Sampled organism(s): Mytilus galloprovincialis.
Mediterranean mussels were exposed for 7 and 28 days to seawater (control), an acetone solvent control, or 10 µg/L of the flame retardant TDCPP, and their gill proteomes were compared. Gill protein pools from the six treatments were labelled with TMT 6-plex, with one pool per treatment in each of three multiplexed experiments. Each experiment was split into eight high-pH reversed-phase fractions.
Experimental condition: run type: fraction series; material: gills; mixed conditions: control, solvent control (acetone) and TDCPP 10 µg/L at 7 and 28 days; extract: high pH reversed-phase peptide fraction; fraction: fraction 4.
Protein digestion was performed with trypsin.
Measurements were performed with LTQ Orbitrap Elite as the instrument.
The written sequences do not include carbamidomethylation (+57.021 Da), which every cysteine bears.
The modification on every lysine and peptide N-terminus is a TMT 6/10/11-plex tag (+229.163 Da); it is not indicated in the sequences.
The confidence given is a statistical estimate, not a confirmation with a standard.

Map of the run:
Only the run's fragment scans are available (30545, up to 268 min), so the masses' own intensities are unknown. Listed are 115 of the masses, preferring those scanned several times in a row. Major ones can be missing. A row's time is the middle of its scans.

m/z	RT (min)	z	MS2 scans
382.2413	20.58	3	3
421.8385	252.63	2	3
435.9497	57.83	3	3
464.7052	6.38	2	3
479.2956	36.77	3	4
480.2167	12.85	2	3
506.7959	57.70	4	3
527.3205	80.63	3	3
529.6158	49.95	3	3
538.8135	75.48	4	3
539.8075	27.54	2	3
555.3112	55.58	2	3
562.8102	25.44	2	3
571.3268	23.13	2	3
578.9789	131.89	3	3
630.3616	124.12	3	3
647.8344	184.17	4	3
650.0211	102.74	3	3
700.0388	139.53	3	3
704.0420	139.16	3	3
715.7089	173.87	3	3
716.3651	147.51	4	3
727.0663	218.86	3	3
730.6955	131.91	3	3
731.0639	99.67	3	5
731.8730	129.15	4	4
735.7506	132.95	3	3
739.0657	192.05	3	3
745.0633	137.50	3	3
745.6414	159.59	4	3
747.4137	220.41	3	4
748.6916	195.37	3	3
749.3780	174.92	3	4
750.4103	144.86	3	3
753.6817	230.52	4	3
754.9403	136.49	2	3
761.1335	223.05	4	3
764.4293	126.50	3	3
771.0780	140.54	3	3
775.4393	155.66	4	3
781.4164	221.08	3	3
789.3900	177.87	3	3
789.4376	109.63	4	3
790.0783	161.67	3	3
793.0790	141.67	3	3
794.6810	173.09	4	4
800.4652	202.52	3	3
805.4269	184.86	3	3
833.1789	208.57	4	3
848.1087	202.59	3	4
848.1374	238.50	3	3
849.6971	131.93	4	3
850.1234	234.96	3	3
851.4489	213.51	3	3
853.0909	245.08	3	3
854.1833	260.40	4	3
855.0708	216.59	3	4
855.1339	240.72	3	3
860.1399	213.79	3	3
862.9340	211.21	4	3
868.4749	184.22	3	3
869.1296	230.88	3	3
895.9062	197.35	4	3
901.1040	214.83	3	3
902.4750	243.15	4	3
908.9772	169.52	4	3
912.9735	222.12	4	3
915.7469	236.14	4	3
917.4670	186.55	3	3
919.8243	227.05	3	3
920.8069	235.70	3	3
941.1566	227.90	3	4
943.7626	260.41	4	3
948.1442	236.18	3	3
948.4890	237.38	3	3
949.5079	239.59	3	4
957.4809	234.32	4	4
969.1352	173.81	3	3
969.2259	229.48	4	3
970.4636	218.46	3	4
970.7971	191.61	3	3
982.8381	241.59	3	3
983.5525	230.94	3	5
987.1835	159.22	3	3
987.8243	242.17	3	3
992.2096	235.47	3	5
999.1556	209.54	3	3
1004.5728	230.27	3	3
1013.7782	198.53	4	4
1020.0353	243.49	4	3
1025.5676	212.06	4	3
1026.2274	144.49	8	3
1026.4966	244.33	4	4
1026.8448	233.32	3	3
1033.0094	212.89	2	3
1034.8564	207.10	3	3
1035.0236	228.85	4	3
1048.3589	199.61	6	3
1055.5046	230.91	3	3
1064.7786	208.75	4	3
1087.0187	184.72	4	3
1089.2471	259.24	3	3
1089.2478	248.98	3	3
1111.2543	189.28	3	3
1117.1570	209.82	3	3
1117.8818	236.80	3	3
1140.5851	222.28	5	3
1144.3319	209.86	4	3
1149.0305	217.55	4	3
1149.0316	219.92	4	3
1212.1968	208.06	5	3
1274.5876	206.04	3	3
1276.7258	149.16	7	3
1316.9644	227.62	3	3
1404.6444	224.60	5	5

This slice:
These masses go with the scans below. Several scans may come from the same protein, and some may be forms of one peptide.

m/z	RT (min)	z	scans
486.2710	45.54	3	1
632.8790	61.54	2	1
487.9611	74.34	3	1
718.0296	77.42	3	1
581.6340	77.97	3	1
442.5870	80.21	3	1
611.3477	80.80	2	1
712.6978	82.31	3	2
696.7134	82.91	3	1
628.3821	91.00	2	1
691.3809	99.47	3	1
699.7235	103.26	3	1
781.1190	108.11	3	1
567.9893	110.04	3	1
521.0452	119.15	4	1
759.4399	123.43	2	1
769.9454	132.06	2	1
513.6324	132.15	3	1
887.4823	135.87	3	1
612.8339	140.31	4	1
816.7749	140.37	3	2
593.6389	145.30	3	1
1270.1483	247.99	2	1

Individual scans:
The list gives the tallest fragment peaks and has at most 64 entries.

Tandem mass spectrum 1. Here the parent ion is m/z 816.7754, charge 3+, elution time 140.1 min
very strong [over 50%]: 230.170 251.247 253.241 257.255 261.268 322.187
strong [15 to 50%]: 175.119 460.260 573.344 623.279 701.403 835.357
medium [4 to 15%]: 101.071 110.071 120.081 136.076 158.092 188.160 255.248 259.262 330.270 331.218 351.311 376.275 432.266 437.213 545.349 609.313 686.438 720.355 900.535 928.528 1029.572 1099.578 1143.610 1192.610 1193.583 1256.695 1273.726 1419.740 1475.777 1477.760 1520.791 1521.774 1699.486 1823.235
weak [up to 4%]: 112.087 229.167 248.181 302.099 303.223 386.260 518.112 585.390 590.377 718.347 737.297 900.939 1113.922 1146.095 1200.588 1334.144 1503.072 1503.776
Plausible peptides:
  TELQNITNLKPDGEDFR (confidence 99%)
Protein: CXXC motif containing zinc binding protein (MGAL_10B044146, A0A8B6HPX6)
Marked peaks: 101.071 immonium Q, 112.087 immonium R-NH3, 120.081 immonium F, 158.092 y1-NH3, 175.119 y1, 230.170 intact tag, 302.099 int DGE, 303.223 a1, 322.187 y2, 331.218 b1, 432.266 a2, 437.213 y3, 460.260 b2, 545.349 a3, 573.344 b3, 585.390 int NLK, 623.279 y5, 686.438 int TNLK, 701.403 b4, 835.357 y7, 900.535 a6, 928.528 b6, 1029.572 b7, 1143.610 b8, 1192.610 y8, 1256.695 b9, 1419.740 y10, 1503.776 y11-NH3, 1520.791 y11

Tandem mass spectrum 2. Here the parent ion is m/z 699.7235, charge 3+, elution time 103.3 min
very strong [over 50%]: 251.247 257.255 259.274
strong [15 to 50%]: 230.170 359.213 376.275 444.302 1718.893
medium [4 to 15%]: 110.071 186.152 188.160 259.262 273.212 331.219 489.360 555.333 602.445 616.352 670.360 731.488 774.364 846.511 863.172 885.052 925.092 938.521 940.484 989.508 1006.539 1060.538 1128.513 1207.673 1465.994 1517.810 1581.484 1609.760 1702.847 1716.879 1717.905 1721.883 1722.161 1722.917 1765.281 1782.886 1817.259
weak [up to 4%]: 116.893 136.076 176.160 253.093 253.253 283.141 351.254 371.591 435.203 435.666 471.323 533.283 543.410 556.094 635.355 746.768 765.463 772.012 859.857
Plausible peptides:
  EIM[+15.9949]DKCDEIIK (confidence 99%)
Protein: Heat shock 70kDa protein 1/8 (MGAL_10B072421, A0A8B6E734)
Marked peaks: 230.170 intact tag, 331.219 a1, 359.213 b1, 376.275 y1, 444.302 a2, 489.360 y2, 555.333 b3-CH4SO, 602.445 y3, 670.360 b4-CH4SO, 731.488 y4, 846.511 y5, 989.508 y6-NH3, 1006.539 y6, 1721.883 b10

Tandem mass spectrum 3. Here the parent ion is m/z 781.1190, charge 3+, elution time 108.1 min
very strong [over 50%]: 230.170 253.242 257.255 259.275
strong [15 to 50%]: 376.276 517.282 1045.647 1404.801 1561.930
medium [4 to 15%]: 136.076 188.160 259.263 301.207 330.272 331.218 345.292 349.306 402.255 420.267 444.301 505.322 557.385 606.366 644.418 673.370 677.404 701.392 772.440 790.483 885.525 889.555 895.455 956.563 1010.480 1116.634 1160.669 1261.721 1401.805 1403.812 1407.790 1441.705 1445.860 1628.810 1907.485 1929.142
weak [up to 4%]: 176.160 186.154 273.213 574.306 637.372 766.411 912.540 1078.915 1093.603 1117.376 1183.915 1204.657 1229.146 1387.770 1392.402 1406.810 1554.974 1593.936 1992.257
Plausible peptides:
  TLLSVTKEDEESSSK picked at isotope +1 (confidence 90%)
Protein: TATA box-binding protein-associated factor RNA polymerase I subunit A (MGAL_10B002112, A0A8B6FTV0)
Marked peaks: 230.170 intact tag, 331.218 b1, 376.276 y1, 444.301 b2, 557.385 b3, 637.372 y4, 644.418 b4, 766.411 y5, 895.455 y6, 1010.480 y7, 1445.860 b9

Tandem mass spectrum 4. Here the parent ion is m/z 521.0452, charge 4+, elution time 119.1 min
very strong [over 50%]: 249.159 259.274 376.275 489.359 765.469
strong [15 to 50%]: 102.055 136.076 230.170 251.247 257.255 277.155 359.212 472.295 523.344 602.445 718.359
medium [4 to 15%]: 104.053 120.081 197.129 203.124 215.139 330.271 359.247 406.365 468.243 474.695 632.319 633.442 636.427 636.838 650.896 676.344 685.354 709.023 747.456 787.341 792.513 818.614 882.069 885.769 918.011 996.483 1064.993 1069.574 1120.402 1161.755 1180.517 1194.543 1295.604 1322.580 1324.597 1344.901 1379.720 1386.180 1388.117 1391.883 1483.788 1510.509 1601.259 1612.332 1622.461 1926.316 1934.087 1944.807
Relative to scan 2, the neutral mass is about 16.00 Da lighter. Shared peaks include that scan's b1, y1, y2 and y3.
Plausible peptides:
  EIMDKCDEIIK (confidence 99%)
Protein: Heat shock 70kDa protein 1/8 (MGAL_10B072421, A0A8B6E734)
Marked peaks: 102.055 immonium E, 104.053 immonium M, 230.170 intact tag, 359.212 b1, 359.247 y1-NH3, 376.275 y1, 472.295 b2, 489.359 y2, 602.445 y3, 718.359 b4

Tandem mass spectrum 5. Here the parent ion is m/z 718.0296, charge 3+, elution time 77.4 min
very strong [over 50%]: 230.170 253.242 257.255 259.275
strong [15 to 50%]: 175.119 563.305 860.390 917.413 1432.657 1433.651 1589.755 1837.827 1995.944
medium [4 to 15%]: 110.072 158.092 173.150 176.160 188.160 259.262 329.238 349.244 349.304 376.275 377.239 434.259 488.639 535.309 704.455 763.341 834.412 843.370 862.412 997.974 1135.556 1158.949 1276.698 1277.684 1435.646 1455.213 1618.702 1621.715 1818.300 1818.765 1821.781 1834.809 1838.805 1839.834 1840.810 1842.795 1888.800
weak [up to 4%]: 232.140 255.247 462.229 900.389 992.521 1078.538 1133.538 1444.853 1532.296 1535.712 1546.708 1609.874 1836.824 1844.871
Plausible peptides:
  FGEP[+15.9949]GEKGP[+15.9949]P[+15.9949]GMTGER (confidence 60%)
  FGEP[+15.9949]GEKGP[+15.9949]PGM[+15.9949]TGER (confidence 15%)
  something else (confidence 25%)
The peaks do not settle the modification site.
Protein: Collagen, type IX, alpha (MGAL_10B012587, A0A8B6GDL1), if the peptide is right
Marked peaks under the best match: 158.092 y1-NH3, 175.119 y1, 230.170 intact tag, 349.244 a1, 377.239 b1, 434.259 b2, 462.229 y4, 535.309 a3, 563.305 b3, 763.341 y7, 862.412 b6, 1276.698 b8, 1589.755 y13

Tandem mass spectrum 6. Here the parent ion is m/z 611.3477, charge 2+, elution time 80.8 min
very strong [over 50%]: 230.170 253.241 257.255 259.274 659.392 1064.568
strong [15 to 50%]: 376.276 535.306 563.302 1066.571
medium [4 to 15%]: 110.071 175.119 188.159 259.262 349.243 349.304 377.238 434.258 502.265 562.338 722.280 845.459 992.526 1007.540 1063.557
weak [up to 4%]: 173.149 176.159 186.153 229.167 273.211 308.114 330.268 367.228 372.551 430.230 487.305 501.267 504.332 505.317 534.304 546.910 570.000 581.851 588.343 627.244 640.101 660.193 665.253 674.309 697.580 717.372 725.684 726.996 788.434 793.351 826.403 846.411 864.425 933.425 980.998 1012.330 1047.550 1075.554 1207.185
Plausible peptides:
  FGEPGEK (confidence 99%)
Protein: Collagen, type IX, alpha (MGAL_10B012587, A0A8B6GDL1)
Marked peaks: 230.170 intact tag, 349.243 a1, 376.276 y1, 377.238 b1, 434.258 b2, 487.305 y2-H2O, 505.317 y2, 535.306 a3, 562.338 y3, 563.302 b3, 659.392 y4, 717.372 b5, 788.434 y5, 845.459 y6, 846.411 b6

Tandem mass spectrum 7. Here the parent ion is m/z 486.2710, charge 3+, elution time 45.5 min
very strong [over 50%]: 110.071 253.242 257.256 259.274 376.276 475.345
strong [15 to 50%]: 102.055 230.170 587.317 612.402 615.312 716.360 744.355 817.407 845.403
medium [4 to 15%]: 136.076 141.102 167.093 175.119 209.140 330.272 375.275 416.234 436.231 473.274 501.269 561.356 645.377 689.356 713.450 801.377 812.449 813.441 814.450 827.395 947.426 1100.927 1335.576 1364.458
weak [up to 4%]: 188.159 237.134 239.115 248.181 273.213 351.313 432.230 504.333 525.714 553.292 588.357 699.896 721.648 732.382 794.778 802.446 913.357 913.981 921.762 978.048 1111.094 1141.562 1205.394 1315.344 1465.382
Plausible peptides: no reliable match

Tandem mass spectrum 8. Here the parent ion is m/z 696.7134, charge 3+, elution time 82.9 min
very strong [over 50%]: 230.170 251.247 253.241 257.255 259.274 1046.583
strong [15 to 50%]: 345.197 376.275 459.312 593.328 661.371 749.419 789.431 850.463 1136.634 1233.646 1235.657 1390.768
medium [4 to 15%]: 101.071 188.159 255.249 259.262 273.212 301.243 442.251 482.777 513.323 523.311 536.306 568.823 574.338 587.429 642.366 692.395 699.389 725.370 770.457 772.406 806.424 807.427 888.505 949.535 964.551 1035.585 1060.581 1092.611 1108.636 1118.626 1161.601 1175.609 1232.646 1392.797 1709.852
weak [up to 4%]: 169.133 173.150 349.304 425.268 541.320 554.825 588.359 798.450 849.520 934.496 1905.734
Plausible peptides:
  KFDDATVQSDM[+15.9949]K (confidence 90%)
Protein: Heat shock 70kDa protein 1/8 (MGAL_10B072421, A0A8B6E734)
Marked peaks: 101.071 immonium Q, 230.170 intact tag, 376.275 y1, 425.268 b3 2+, 459.312 y2-CH4SO, 482.777 b4 2+, 523.311 y2, 568.823 b6 2+, 574.338 y3-CH4SO, 587.429 b1, 661.371 y4-CH4SO, 725.370 y4, 789.431 y5-CH4SO, 849.520 b3, 934.496 y6-H2O, 964.551 b4, 1035.585 b5, 1060.581 y8-CH4SO, 1108.636 a6, 1118.626 b6-H2O, 1136.634 b6, 1175.609 y9-CH4SO
Probable co-eluting peptide: DPVTGVGCK, charge 2, m/z 695.89; its peaks: 442.251 b2, 536.306 y2, 541.320 b3, 593.328 y3, 642.366 b4, 692.395 y4, 699.389 b5, 749.419 y5, 798.450 b6, 850.463 y6, 949.535 y7, 1046.583 y8

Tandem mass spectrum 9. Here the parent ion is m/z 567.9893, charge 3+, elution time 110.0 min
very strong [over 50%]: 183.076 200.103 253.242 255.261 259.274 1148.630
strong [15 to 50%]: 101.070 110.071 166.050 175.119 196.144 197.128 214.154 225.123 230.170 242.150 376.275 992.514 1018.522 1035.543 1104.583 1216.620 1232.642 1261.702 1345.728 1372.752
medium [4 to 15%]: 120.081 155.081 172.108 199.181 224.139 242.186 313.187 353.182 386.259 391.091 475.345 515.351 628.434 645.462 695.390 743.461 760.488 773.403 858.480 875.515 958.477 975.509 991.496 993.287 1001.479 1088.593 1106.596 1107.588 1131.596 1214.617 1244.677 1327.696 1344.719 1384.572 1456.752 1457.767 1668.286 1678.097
Plausible peptides: unknown

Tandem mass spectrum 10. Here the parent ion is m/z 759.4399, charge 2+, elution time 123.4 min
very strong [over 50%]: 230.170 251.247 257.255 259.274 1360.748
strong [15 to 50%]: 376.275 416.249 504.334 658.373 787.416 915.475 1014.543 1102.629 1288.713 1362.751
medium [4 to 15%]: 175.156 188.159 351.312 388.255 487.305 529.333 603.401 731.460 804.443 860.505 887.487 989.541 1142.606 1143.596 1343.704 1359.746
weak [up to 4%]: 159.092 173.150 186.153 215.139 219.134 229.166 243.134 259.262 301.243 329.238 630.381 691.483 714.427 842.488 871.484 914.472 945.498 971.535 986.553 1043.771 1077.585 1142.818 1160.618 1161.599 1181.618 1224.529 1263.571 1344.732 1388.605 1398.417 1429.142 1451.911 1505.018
Plausible peptides:
  WLEEQVQK (confidence 99%)
Protein: U1 small nuclear ribonucleoprotein C (MGAL_10B028598, A0A8B6DKA4)
Marked peaks: 159.092 immonium W, 230.170 intact tag, 376.275 y1, 388.255 a1, 416.249 b1, 487.305 y2-NH3, 504.334 y2, 529.333 b2, 603.401 y3, 630.381 a3, 658.373 b3, 714.427 y4-NH3, 731.460 y4, 787.416 b4, 842.488 y5-H2O, 860.505 y5, 887.487 a5, 915.475 b5, 971.535 y6-H2O, 986.553 a6, 989.541 y6, 1014.543 b6, 1102.629 y7, 1142.606 b7

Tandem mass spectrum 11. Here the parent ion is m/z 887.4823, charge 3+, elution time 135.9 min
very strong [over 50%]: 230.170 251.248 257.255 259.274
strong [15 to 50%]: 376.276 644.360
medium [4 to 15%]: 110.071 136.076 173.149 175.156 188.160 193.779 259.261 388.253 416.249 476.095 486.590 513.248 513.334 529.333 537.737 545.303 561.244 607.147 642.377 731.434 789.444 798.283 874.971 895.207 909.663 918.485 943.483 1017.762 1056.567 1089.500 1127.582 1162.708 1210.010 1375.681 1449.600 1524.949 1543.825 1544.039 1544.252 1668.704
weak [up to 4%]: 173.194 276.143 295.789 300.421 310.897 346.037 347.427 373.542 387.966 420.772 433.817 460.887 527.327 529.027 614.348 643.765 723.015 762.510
Plausible peptides:
  WLDANNLAEKEEFEHK (confidence 99%)
Protein: Heat shock 70kDa protein 1/8 (MGAL_10B072421, A0A8B6E734)
Marked peaks: 110.071 immonium H, 230.170 intact tag, 376.276 y1, 388.253 a1, 416.249 b1, 513.334 y2, 529.333 b2, 642.377 y3, 644.360 b3, 789.444 y4, 918.485 y5, 943.483 b6, 1056.567 b7

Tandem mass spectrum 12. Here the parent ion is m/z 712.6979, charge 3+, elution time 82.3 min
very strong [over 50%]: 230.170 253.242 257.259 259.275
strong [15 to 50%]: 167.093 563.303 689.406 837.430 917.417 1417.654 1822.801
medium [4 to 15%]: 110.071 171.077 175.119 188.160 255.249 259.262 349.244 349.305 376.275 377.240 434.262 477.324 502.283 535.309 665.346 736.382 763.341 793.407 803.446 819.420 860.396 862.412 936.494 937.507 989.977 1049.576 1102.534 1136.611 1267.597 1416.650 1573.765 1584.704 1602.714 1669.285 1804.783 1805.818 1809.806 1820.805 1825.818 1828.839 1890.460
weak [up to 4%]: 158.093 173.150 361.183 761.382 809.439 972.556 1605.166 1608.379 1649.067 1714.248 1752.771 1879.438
Plausible peptides:
  FGEP[+15.9949]GEKGPP[+15.9949]GMTGER (confidence 30%)
  FGEP[+15.9949]GEKGPPGM[+15.9949]TGER (confidence 5%)
  something else (confidence 65%)
The peaks do not settle the modification site.
Protein: Collagen, type IX, alpha (MGAL_10B012587, A0A8B6GDL1), if the peptide is right
Marked peaks under the best match: 158.093 y1-NH3, 175.119 y1, 230.170 intact tag, 349.244 a1, 361.183 y3, 377.240 b1, 434.262 b2, 535.309 a3, 563.303 b3, 763.341 y7, 860.396 y8, 862.412 b6, 917.417 y9

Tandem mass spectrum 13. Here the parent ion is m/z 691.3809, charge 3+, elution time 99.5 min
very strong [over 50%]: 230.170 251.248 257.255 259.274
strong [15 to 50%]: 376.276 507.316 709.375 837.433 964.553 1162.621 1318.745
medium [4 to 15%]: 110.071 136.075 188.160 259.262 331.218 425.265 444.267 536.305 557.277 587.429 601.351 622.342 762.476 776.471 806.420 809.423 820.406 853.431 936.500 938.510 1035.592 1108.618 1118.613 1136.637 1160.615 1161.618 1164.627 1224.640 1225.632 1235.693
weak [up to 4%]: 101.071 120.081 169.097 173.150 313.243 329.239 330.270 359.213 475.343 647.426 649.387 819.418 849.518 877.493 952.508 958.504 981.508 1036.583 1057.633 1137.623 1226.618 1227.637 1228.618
Relative to scan 8, this peptide measures about 16.00 Da lighter. The peaks in common include scan 8's b1, b3, b3 2+, b4, b5, b6 and y1. Shifted by that mass: that scan's y2 to 507.316, y4 to 709.375.
Plausible peptides:
  KFDDATVQSDMK (confidence 99%)
Protein: Heat shock 70kDa protein 1/8 (MGAL_10B072421, A0A8B6E734)
Marked peaks: 101.071 immonium Q, 120.081 immonium F, 230.170 intact tag, 376.276 y1, 425.265 b3 2+, 507.316 y2, 587.429 b1, 622.342 y3, 709.375 y4, 819.418 y5-H2O, 820.406 y5-NH3, 837.433 y5, 849.518 b3, 936.500 y6, 964.553 b4, 1035.592 b5, 1118.613 b6-H2O, 1136.637 b6, 1235.693 b7

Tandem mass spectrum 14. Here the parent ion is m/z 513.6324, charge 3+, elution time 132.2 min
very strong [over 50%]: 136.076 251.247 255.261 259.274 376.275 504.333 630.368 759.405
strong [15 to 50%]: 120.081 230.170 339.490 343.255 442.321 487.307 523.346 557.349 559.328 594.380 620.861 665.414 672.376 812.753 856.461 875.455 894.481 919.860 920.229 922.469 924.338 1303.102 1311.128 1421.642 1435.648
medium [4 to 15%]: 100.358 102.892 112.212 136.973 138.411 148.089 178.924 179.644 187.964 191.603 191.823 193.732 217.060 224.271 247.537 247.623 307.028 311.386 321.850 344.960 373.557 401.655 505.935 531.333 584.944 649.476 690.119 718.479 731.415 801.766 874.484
Plausible peptides:
  LVDDTTAAFK (confidence 99%)
Protein: U1 small nuclear ribonucleoprotein C (MGAL_10B028598, A0A8B6DKA4)
Marked peaks: 120.081 immonium F, 230.170 intact tag, 343.255 b1, 376.275 y1, 442.321 b2, 523.346 y2, 557.349 b3, 594.380 y3, 665.414 y4, 672.376 b4, 856.461 b6-H2O, 874.484 b6

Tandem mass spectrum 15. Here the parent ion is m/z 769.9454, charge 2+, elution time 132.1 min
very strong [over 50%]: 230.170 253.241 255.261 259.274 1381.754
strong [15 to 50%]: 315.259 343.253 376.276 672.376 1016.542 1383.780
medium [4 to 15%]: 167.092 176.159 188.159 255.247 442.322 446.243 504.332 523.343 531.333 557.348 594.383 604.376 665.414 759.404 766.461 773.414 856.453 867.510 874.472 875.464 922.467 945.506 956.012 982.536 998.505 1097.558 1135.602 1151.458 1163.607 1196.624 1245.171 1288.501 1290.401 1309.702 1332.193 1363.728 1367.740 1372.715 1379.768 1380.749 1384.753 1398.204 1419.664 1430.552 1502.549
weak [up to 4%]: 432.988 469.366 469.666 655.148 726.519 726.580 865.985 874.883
The same neutral mass as scan 14, in a different charge state and at about the same time. Shared peaks include that scan's b2, b3, b4, b6, y1, y2, y3 and y4.
Plausible peptides:
  LVDDTTAAFK (confidence 99%)
Protein: U1 small nuclear ribonucleoprotein C (MGAL_10B028598, A0A8B6DKA4)
Marked peaks: 230.170 intact tag, 315.259 a1, 343.253 b1, 376.276 y1, 442.322 b2, 523.343 y2, 557.348 b3, 594.383 y3, 665.414 y4, 672.376 b4, 766.461 y5, 773.414 b5, 856.453 b6-H2O, 867.510 y6, 874.472 b6, 945.506 b7, 982.536 y7, 1016.542 b8, 1097.558 y8, 1163.607 b9, 1196.624 y9

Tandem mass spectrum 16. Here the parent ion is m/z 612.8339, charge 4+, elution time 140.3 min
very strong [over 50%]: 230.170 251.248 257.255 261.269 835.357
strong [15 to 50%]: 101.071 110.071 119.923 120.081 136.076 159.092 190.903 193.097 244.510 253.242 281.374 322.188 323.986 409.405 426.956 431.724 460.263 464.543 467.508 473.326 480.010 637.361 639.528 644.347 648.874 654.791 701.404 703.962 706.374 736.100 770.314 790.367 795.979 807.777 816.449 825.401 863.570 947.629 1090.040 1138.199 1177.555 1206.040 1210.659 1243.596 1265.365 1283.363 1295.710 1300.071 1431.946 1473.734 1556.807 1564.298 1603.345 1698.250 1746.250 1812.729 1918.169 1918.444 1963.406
The same neutral mass as scan 1, at another charge and at about the same time. Shared peaks include that scan's b2, b4, y2 and y7.
Plausible peptides:
  TELQNITNLKPDGEDFR (confidence 90%)
Protein: CXXC motif containing zinc binding protein (MGAL_10B044146, A0A8B6HPX6)
Marked peaks: 101.071 immonium Q, 120.081 immonium F, 230.170 intact tag, 322.188 y2, 460.263 b2, 644.347 y9-H2O 2+, 701.404 b4, 835.357 y7

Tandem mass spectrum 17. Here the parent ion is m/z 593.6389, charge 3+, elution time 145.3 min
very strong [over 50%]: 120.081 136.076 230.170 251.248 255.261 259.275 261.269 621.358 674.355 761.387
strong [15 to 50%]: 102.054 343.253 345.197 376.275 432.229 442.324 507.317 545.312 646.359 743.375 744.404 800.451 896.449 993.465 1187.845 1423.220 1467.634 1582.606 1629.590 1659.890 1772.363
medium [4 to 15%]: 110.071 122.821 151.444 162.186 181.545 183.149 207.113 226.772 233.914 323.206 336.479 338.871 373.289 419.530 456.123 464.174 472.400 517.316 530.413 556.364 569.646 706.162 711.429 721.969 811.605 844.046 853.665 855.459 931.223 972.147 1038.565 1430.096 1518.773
Plausible peptides:
  N[+0.9840]SLESYSFNMK (confidence 99%)
Protein: Heat shock 70kDa protein 1/8 (MGAL_10B072421, A0A8B6E734)
Marked peaks: 102.054 immonium E, 120.081 immonium F, 136.076 immonium Y, 230.170 intact tag, 345.197 b1, 376.275 y1, 432.229 b2, 507.317 y2, 517.316 a3, 545.312 b3, 621.358 y3, 646.359 a4, 674.355 b4, 743.375 b5-H2O, 761.387 b5, 855.459 y5, 993.465 b7-H2O

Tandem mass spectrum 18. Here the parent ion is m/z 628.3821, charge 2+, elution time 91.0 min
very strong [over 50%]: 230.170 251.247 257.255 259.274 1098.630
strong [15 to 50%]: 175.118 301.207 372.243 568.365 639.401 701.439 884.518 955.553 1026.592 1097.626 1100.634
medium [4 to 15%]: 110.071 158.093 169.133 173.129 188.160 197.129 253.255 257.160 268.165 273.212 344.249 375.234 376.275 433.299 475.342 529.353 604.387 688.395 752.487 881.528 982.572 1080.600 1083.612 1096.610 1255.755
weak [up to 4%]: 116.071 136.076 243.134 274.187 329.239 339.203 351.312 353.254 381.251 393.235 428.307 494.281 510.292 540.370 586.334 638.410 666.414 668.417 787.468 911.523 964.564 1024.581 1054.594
Plausible peptides:
  AAPVAIETVR (confidence 99%)
Protein: TATA box-binding protein-associated factor RNA polymerase I subunit A (MGAL_10B002112, A0A8B6FTV0)
Marked peaks: 158.093 y1-NH3, 175.118 y1, 230.170 intact tag, 257.160 y2-NH3, 268.165 int APV, 273.212 a1, 274.187 y2, 301.207 b1, 339.203 int APVA, 344.249 a2, 372.243 b2, 375.234 y3, 381.251 int PVAI, 510.292 int PVAIE, 540.370 a4, 568.365 b4, 639.401 b5, 688.395 y6, 752.487 b6, 787.468 y7, 881.528 b7, 884.518 y8, 955.553 y9, 964.564 b8-H2O, 982.572 b8, 1255.755 precursor

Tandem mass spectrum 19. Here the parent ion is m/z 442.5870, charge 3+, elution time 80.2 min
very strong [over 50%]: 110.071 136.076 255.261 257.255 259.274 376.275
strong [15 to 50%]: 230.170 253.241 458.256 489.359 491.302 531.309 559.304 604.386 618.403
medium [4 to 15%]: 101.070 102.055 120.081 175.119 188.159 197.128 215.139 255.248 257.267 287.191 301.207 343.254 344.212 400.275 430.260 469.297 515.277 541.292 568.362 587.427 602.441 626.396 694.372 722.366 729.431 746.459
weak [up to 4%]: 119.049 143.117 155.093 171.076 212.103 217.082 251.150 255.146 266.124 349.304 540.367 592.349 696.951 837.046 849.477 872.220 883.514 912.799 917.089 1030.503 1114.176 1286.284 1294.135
Plausible peptides:
  GGNTYLDK (confidence 99%)
Protein: VWFA domain-containing protein (MGAL_10B052808, A0A8B6CB10)
Marked peaks: 136.076 immonium Y, 230.170 intact tag, 287.191 b1, 344.212 b2, 376.275 y1, 430.260 a3, 458.256 b3, 491.302 y2, 531.309 a4, 541.292 b4-H2O, 559.304 b4, 604.386 y3, 694.372 a5, 722.366 b5

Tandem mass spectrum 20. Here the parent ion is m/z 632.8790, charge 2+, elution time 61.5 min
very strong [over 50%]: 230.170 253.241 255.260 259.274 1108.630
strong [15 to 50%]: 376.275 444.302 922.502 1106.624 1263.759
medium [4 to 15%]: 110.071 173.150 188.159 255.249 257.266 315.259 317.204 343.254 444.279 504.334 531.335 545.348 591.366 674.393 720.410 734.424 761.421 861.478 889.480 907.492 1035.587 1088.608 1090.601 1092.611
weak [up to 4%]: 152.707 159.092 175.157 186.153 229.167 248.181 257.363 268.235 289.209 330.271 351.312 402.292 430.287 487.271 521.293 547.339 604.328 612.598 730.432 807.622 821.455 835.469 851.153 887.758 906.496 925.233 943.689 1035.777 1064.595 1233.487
Plausible peptides:
  LTTESQK (confidence 99%)
Protein: CTCK domain-containing protein (MGAL_10B091514, A0A8B6EZY7)
Marked peaks: 230.170 intact tag, 315.259 a1, 343.254 b1, 376.275 y1, 444.302 b2, 504.334 y2, 545.348 b3, 591.366 y3, 674.393 b4, 720.410 y4, 761.421 b5, 821.455 y5, 889.480 b6, 922.502 y6

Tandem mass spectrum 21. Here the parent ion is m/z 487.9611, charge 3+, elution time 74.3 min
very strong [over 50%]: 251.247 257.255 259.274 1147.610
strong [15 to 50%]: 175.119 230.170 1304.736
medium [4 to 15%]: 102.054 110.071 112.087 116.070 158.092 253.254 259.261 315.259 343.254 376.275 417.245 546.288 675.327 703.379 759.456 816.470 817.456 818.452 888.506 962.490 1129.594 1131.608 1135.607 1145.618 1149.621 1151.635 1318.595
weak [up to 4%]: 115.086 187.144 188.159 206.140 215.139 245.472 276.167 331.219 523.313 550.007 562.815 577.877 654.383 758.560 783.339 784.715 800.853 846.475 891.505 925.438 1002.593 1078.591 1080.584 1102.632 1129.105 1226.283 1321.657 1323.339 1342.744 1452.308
Plausible peptides:
  LSKEEIER (confidence 85%)
  something else (confidence 15%)
Protein: Heat shock 70kDa protein 1/8 (MGAL_10B072421, A0A8B6E734)
Marked peaks: 102.054 immonium E, 112.087 immonium R-NH3, 158.092 y1-NH3, 175.119 y1, 230.170 intact tag, 315.259 a1, 343.254 b1, 417.245 y3, 523.313 b5 2+, 546.288 y4, 675.327 y5

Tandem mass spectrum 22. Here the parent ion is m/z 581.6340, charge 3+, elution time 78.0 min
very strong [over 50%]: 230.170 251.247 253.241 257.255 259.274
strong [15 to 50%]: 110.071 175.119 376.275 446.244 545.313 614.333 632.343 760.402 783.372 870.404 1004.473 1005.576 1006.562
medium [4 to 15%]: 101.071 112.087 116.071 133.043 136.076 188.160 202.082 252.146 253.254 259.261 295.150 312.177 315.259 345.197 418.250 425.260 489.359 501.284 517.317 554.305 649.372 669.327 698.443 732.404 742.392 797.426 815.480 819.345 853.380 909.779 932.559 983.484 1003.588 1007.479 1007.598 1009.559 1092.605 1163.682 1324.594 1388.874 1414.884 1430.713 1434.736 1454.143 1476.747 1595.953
Plausible peptides:
  DTVSQLSNDEIHR (confidence 99%)
Protein: Uncharacterized protein (MGAL_10B086824, A0A8B6F9D5)
Marked peaks: 101.071 immonium Q, 110.071 immonium H, 112.087 immonium R-NH3, 175.119 y1, 230.170 intact tag, 295.150 y2-NH3, 312.177 y2, 345.197 b1, 418.250 a2, 425.260 y3, 446.244 b2, 517.317 a3, 545.313 b3, 554.305 y4, 614.333 b4-H2O, 632.343 b4, 669.327 y5, 732.404 a5, 742.392 b5-H2O, 760.402 b5, 783.372 y6, 853.380 y7-NH3, 870.404 y7, 983.484 y8

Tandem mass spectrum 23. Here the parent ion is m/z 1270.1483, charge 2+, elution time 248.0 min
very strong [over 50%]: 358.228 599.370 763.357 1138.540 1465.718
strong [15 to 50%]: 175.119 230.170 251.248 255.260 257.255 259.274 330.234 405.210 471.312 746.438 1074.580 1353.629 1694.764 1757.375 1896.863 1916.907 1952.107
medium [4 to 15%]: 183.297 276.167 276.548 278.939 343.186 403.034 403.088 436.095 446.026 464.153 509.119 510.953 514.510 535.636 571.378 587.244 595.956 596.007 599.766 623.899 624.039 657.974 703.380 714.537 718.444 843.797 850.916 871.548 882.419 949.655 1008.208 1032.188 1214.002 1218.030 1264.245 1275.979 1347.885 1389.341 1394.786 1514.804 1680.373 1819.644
Plausible peptides:
  QIQFVNDIVDFLDVGSDETR (confidence 99%)
Protein: VWFA domain-containing protein (MGAL_10B052808, A0A8B6CB10)
Marked peaks: 175.119 y1, 230.170 intact tag, 276.167 y2, 330.234 a1, 358.228 b1, 405.210 y3, 471.312 b2, 571.378 a3, 599.370 b3, 718.444 a4, 746.438 b4, 763.357 y7, 1074.580 b7, 1138.540 y10, 1465.718 y13

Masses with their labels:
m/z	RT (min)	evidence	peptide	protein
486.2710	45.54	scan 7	unlabelled	-
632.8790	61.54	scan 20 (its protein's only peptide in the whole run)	LTTESQK	CTCK domain-containing protein (A0A8B6EZY7) (rests on one peptide)
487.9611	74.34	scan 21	LSKEEIER	Heat shock 70kDa protein 1/8 (A0A8B6E734)
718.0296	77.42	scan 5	FGEP[+15.9949]GEKGP[+15.9949]P[+15.9949]GMTGER (uncertain)	Collagen, type IX, alpha (A0A8B6GDL1), if the peptide is right
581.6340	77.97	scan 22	DTVSQLSNDEIHR	Uncharacterized protein (A0A8B6F9D5)
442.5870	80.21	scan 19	GGNTYLDK	VWFA domain-containing protein (A0A8B6CB10)
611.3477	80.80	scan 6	FGEPGEK	Collagen, type IX, alpha (A0A8B6GDL1)
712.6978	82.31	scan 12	FGEP[+15.9949]GEKGPP[+15.9949]GMTGER (only a guess)	Collagen, type IX, alpha (A0A8B6GDL1), if the peptide is right
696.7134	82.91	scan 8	KFDDATVQSDM[+15.9949]K	Heat shock 70kDa protein 1/8 (A0A8B6E734)
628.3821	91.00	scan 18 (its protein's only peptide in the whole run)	AAPVAIETVR	TATA box-binding protein-associated factor RNA polymerase I subunit A (A0A8B6FTV0) (rests on one peptide)
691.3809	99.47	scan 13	KFDDATVQSDMK	Heat shock 70kDa protein 1/8 (A0A8B6E734)
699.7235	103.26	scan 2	EIM[+15.9949]DKCDEIIK	Heat shock 70kDa protein 1/8 (A0A8B6E734)
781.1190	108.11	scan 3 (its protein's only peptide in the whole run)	TLLSVTKEDEESSSK picked at isotope +1	TATA box-binding protein-associated factor RNA polymerase I subunit A (A0A8B6FTV0) (rests on one peptide)
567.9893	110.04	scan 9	unlabelled	-
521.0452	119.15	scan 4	EIMDKCDEIIK	Heat shock 70kDa protein 1/8 (A0A8B6E734)
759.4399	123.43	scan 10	WLEEQVQK	U1 small nuclear ribonucleoprotein C (A0A8B6DKA4)
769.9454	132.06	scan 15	LVDDTTAAFK	U1 small nuclear ribonucleoprotein C (A0A8B6DKA4)
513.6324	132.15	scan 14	LVDDTTAAFK	U1 small nuclear ribonucleoprotein C (A0A8B6DKA4)
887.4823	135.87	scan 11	WLDANNLAEKEEFEHK	Heat shock 70kDa protein 1/8 (A0A8B6E734)
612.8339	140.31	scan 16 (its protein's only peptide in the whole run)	TELQNITNLKPDGEDFR	CXXC motif containing zinc binding protein (A0A8B6HPX6) (rests on one peptide)
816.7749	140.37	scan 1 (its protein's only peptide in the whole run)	TELQNITNLKPDGEDFR	CXXC motif containing zinc binding protein (A0A8B6HPX6) (rests on one peptide)
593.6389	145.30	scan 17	N[+0.9840]SLESYSFNMK	Heat shock 70kDa protein 1/8 (A0A8B6E734)
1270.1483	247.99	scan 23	QIQFVNDIVDFLDVGSDETR	VWFA domain-containing protein (A0A8B6CB10)

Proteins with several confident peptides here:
- Scans 2, 4, 8, 11, 13, 17 and 21: 5 peptides of Heat shock 70kDa protein 1/8 (MGAL_10B072421, A0A8B6E734). These scans cover residues 78-89, 511-518, 541-551 and 570-596 of its 654 residues.
- Scans 3 and 18: 2 peptides of TATA box-binding protein-associated factor RNA polymerase I subunit A (MGAL_10B002112, A0A8B6FTV0). These scans cover residues 136-145 and 338-352 of its 396 residues.
- Scans 10, 14 and 15: 2 peptides of U1 small nuclear ribonucleoprotein C (MGAL_10B028598, A0A8B6DKA4). These scans cover residues 40-57 of its 167 residues.
- Scans 19 and 23: 2 peptides of VWFA domain-containing protein (MGAL_10B052808, A0A8B6CB10). These scans cover residues 56-75 and 336-343 of its 443 residues.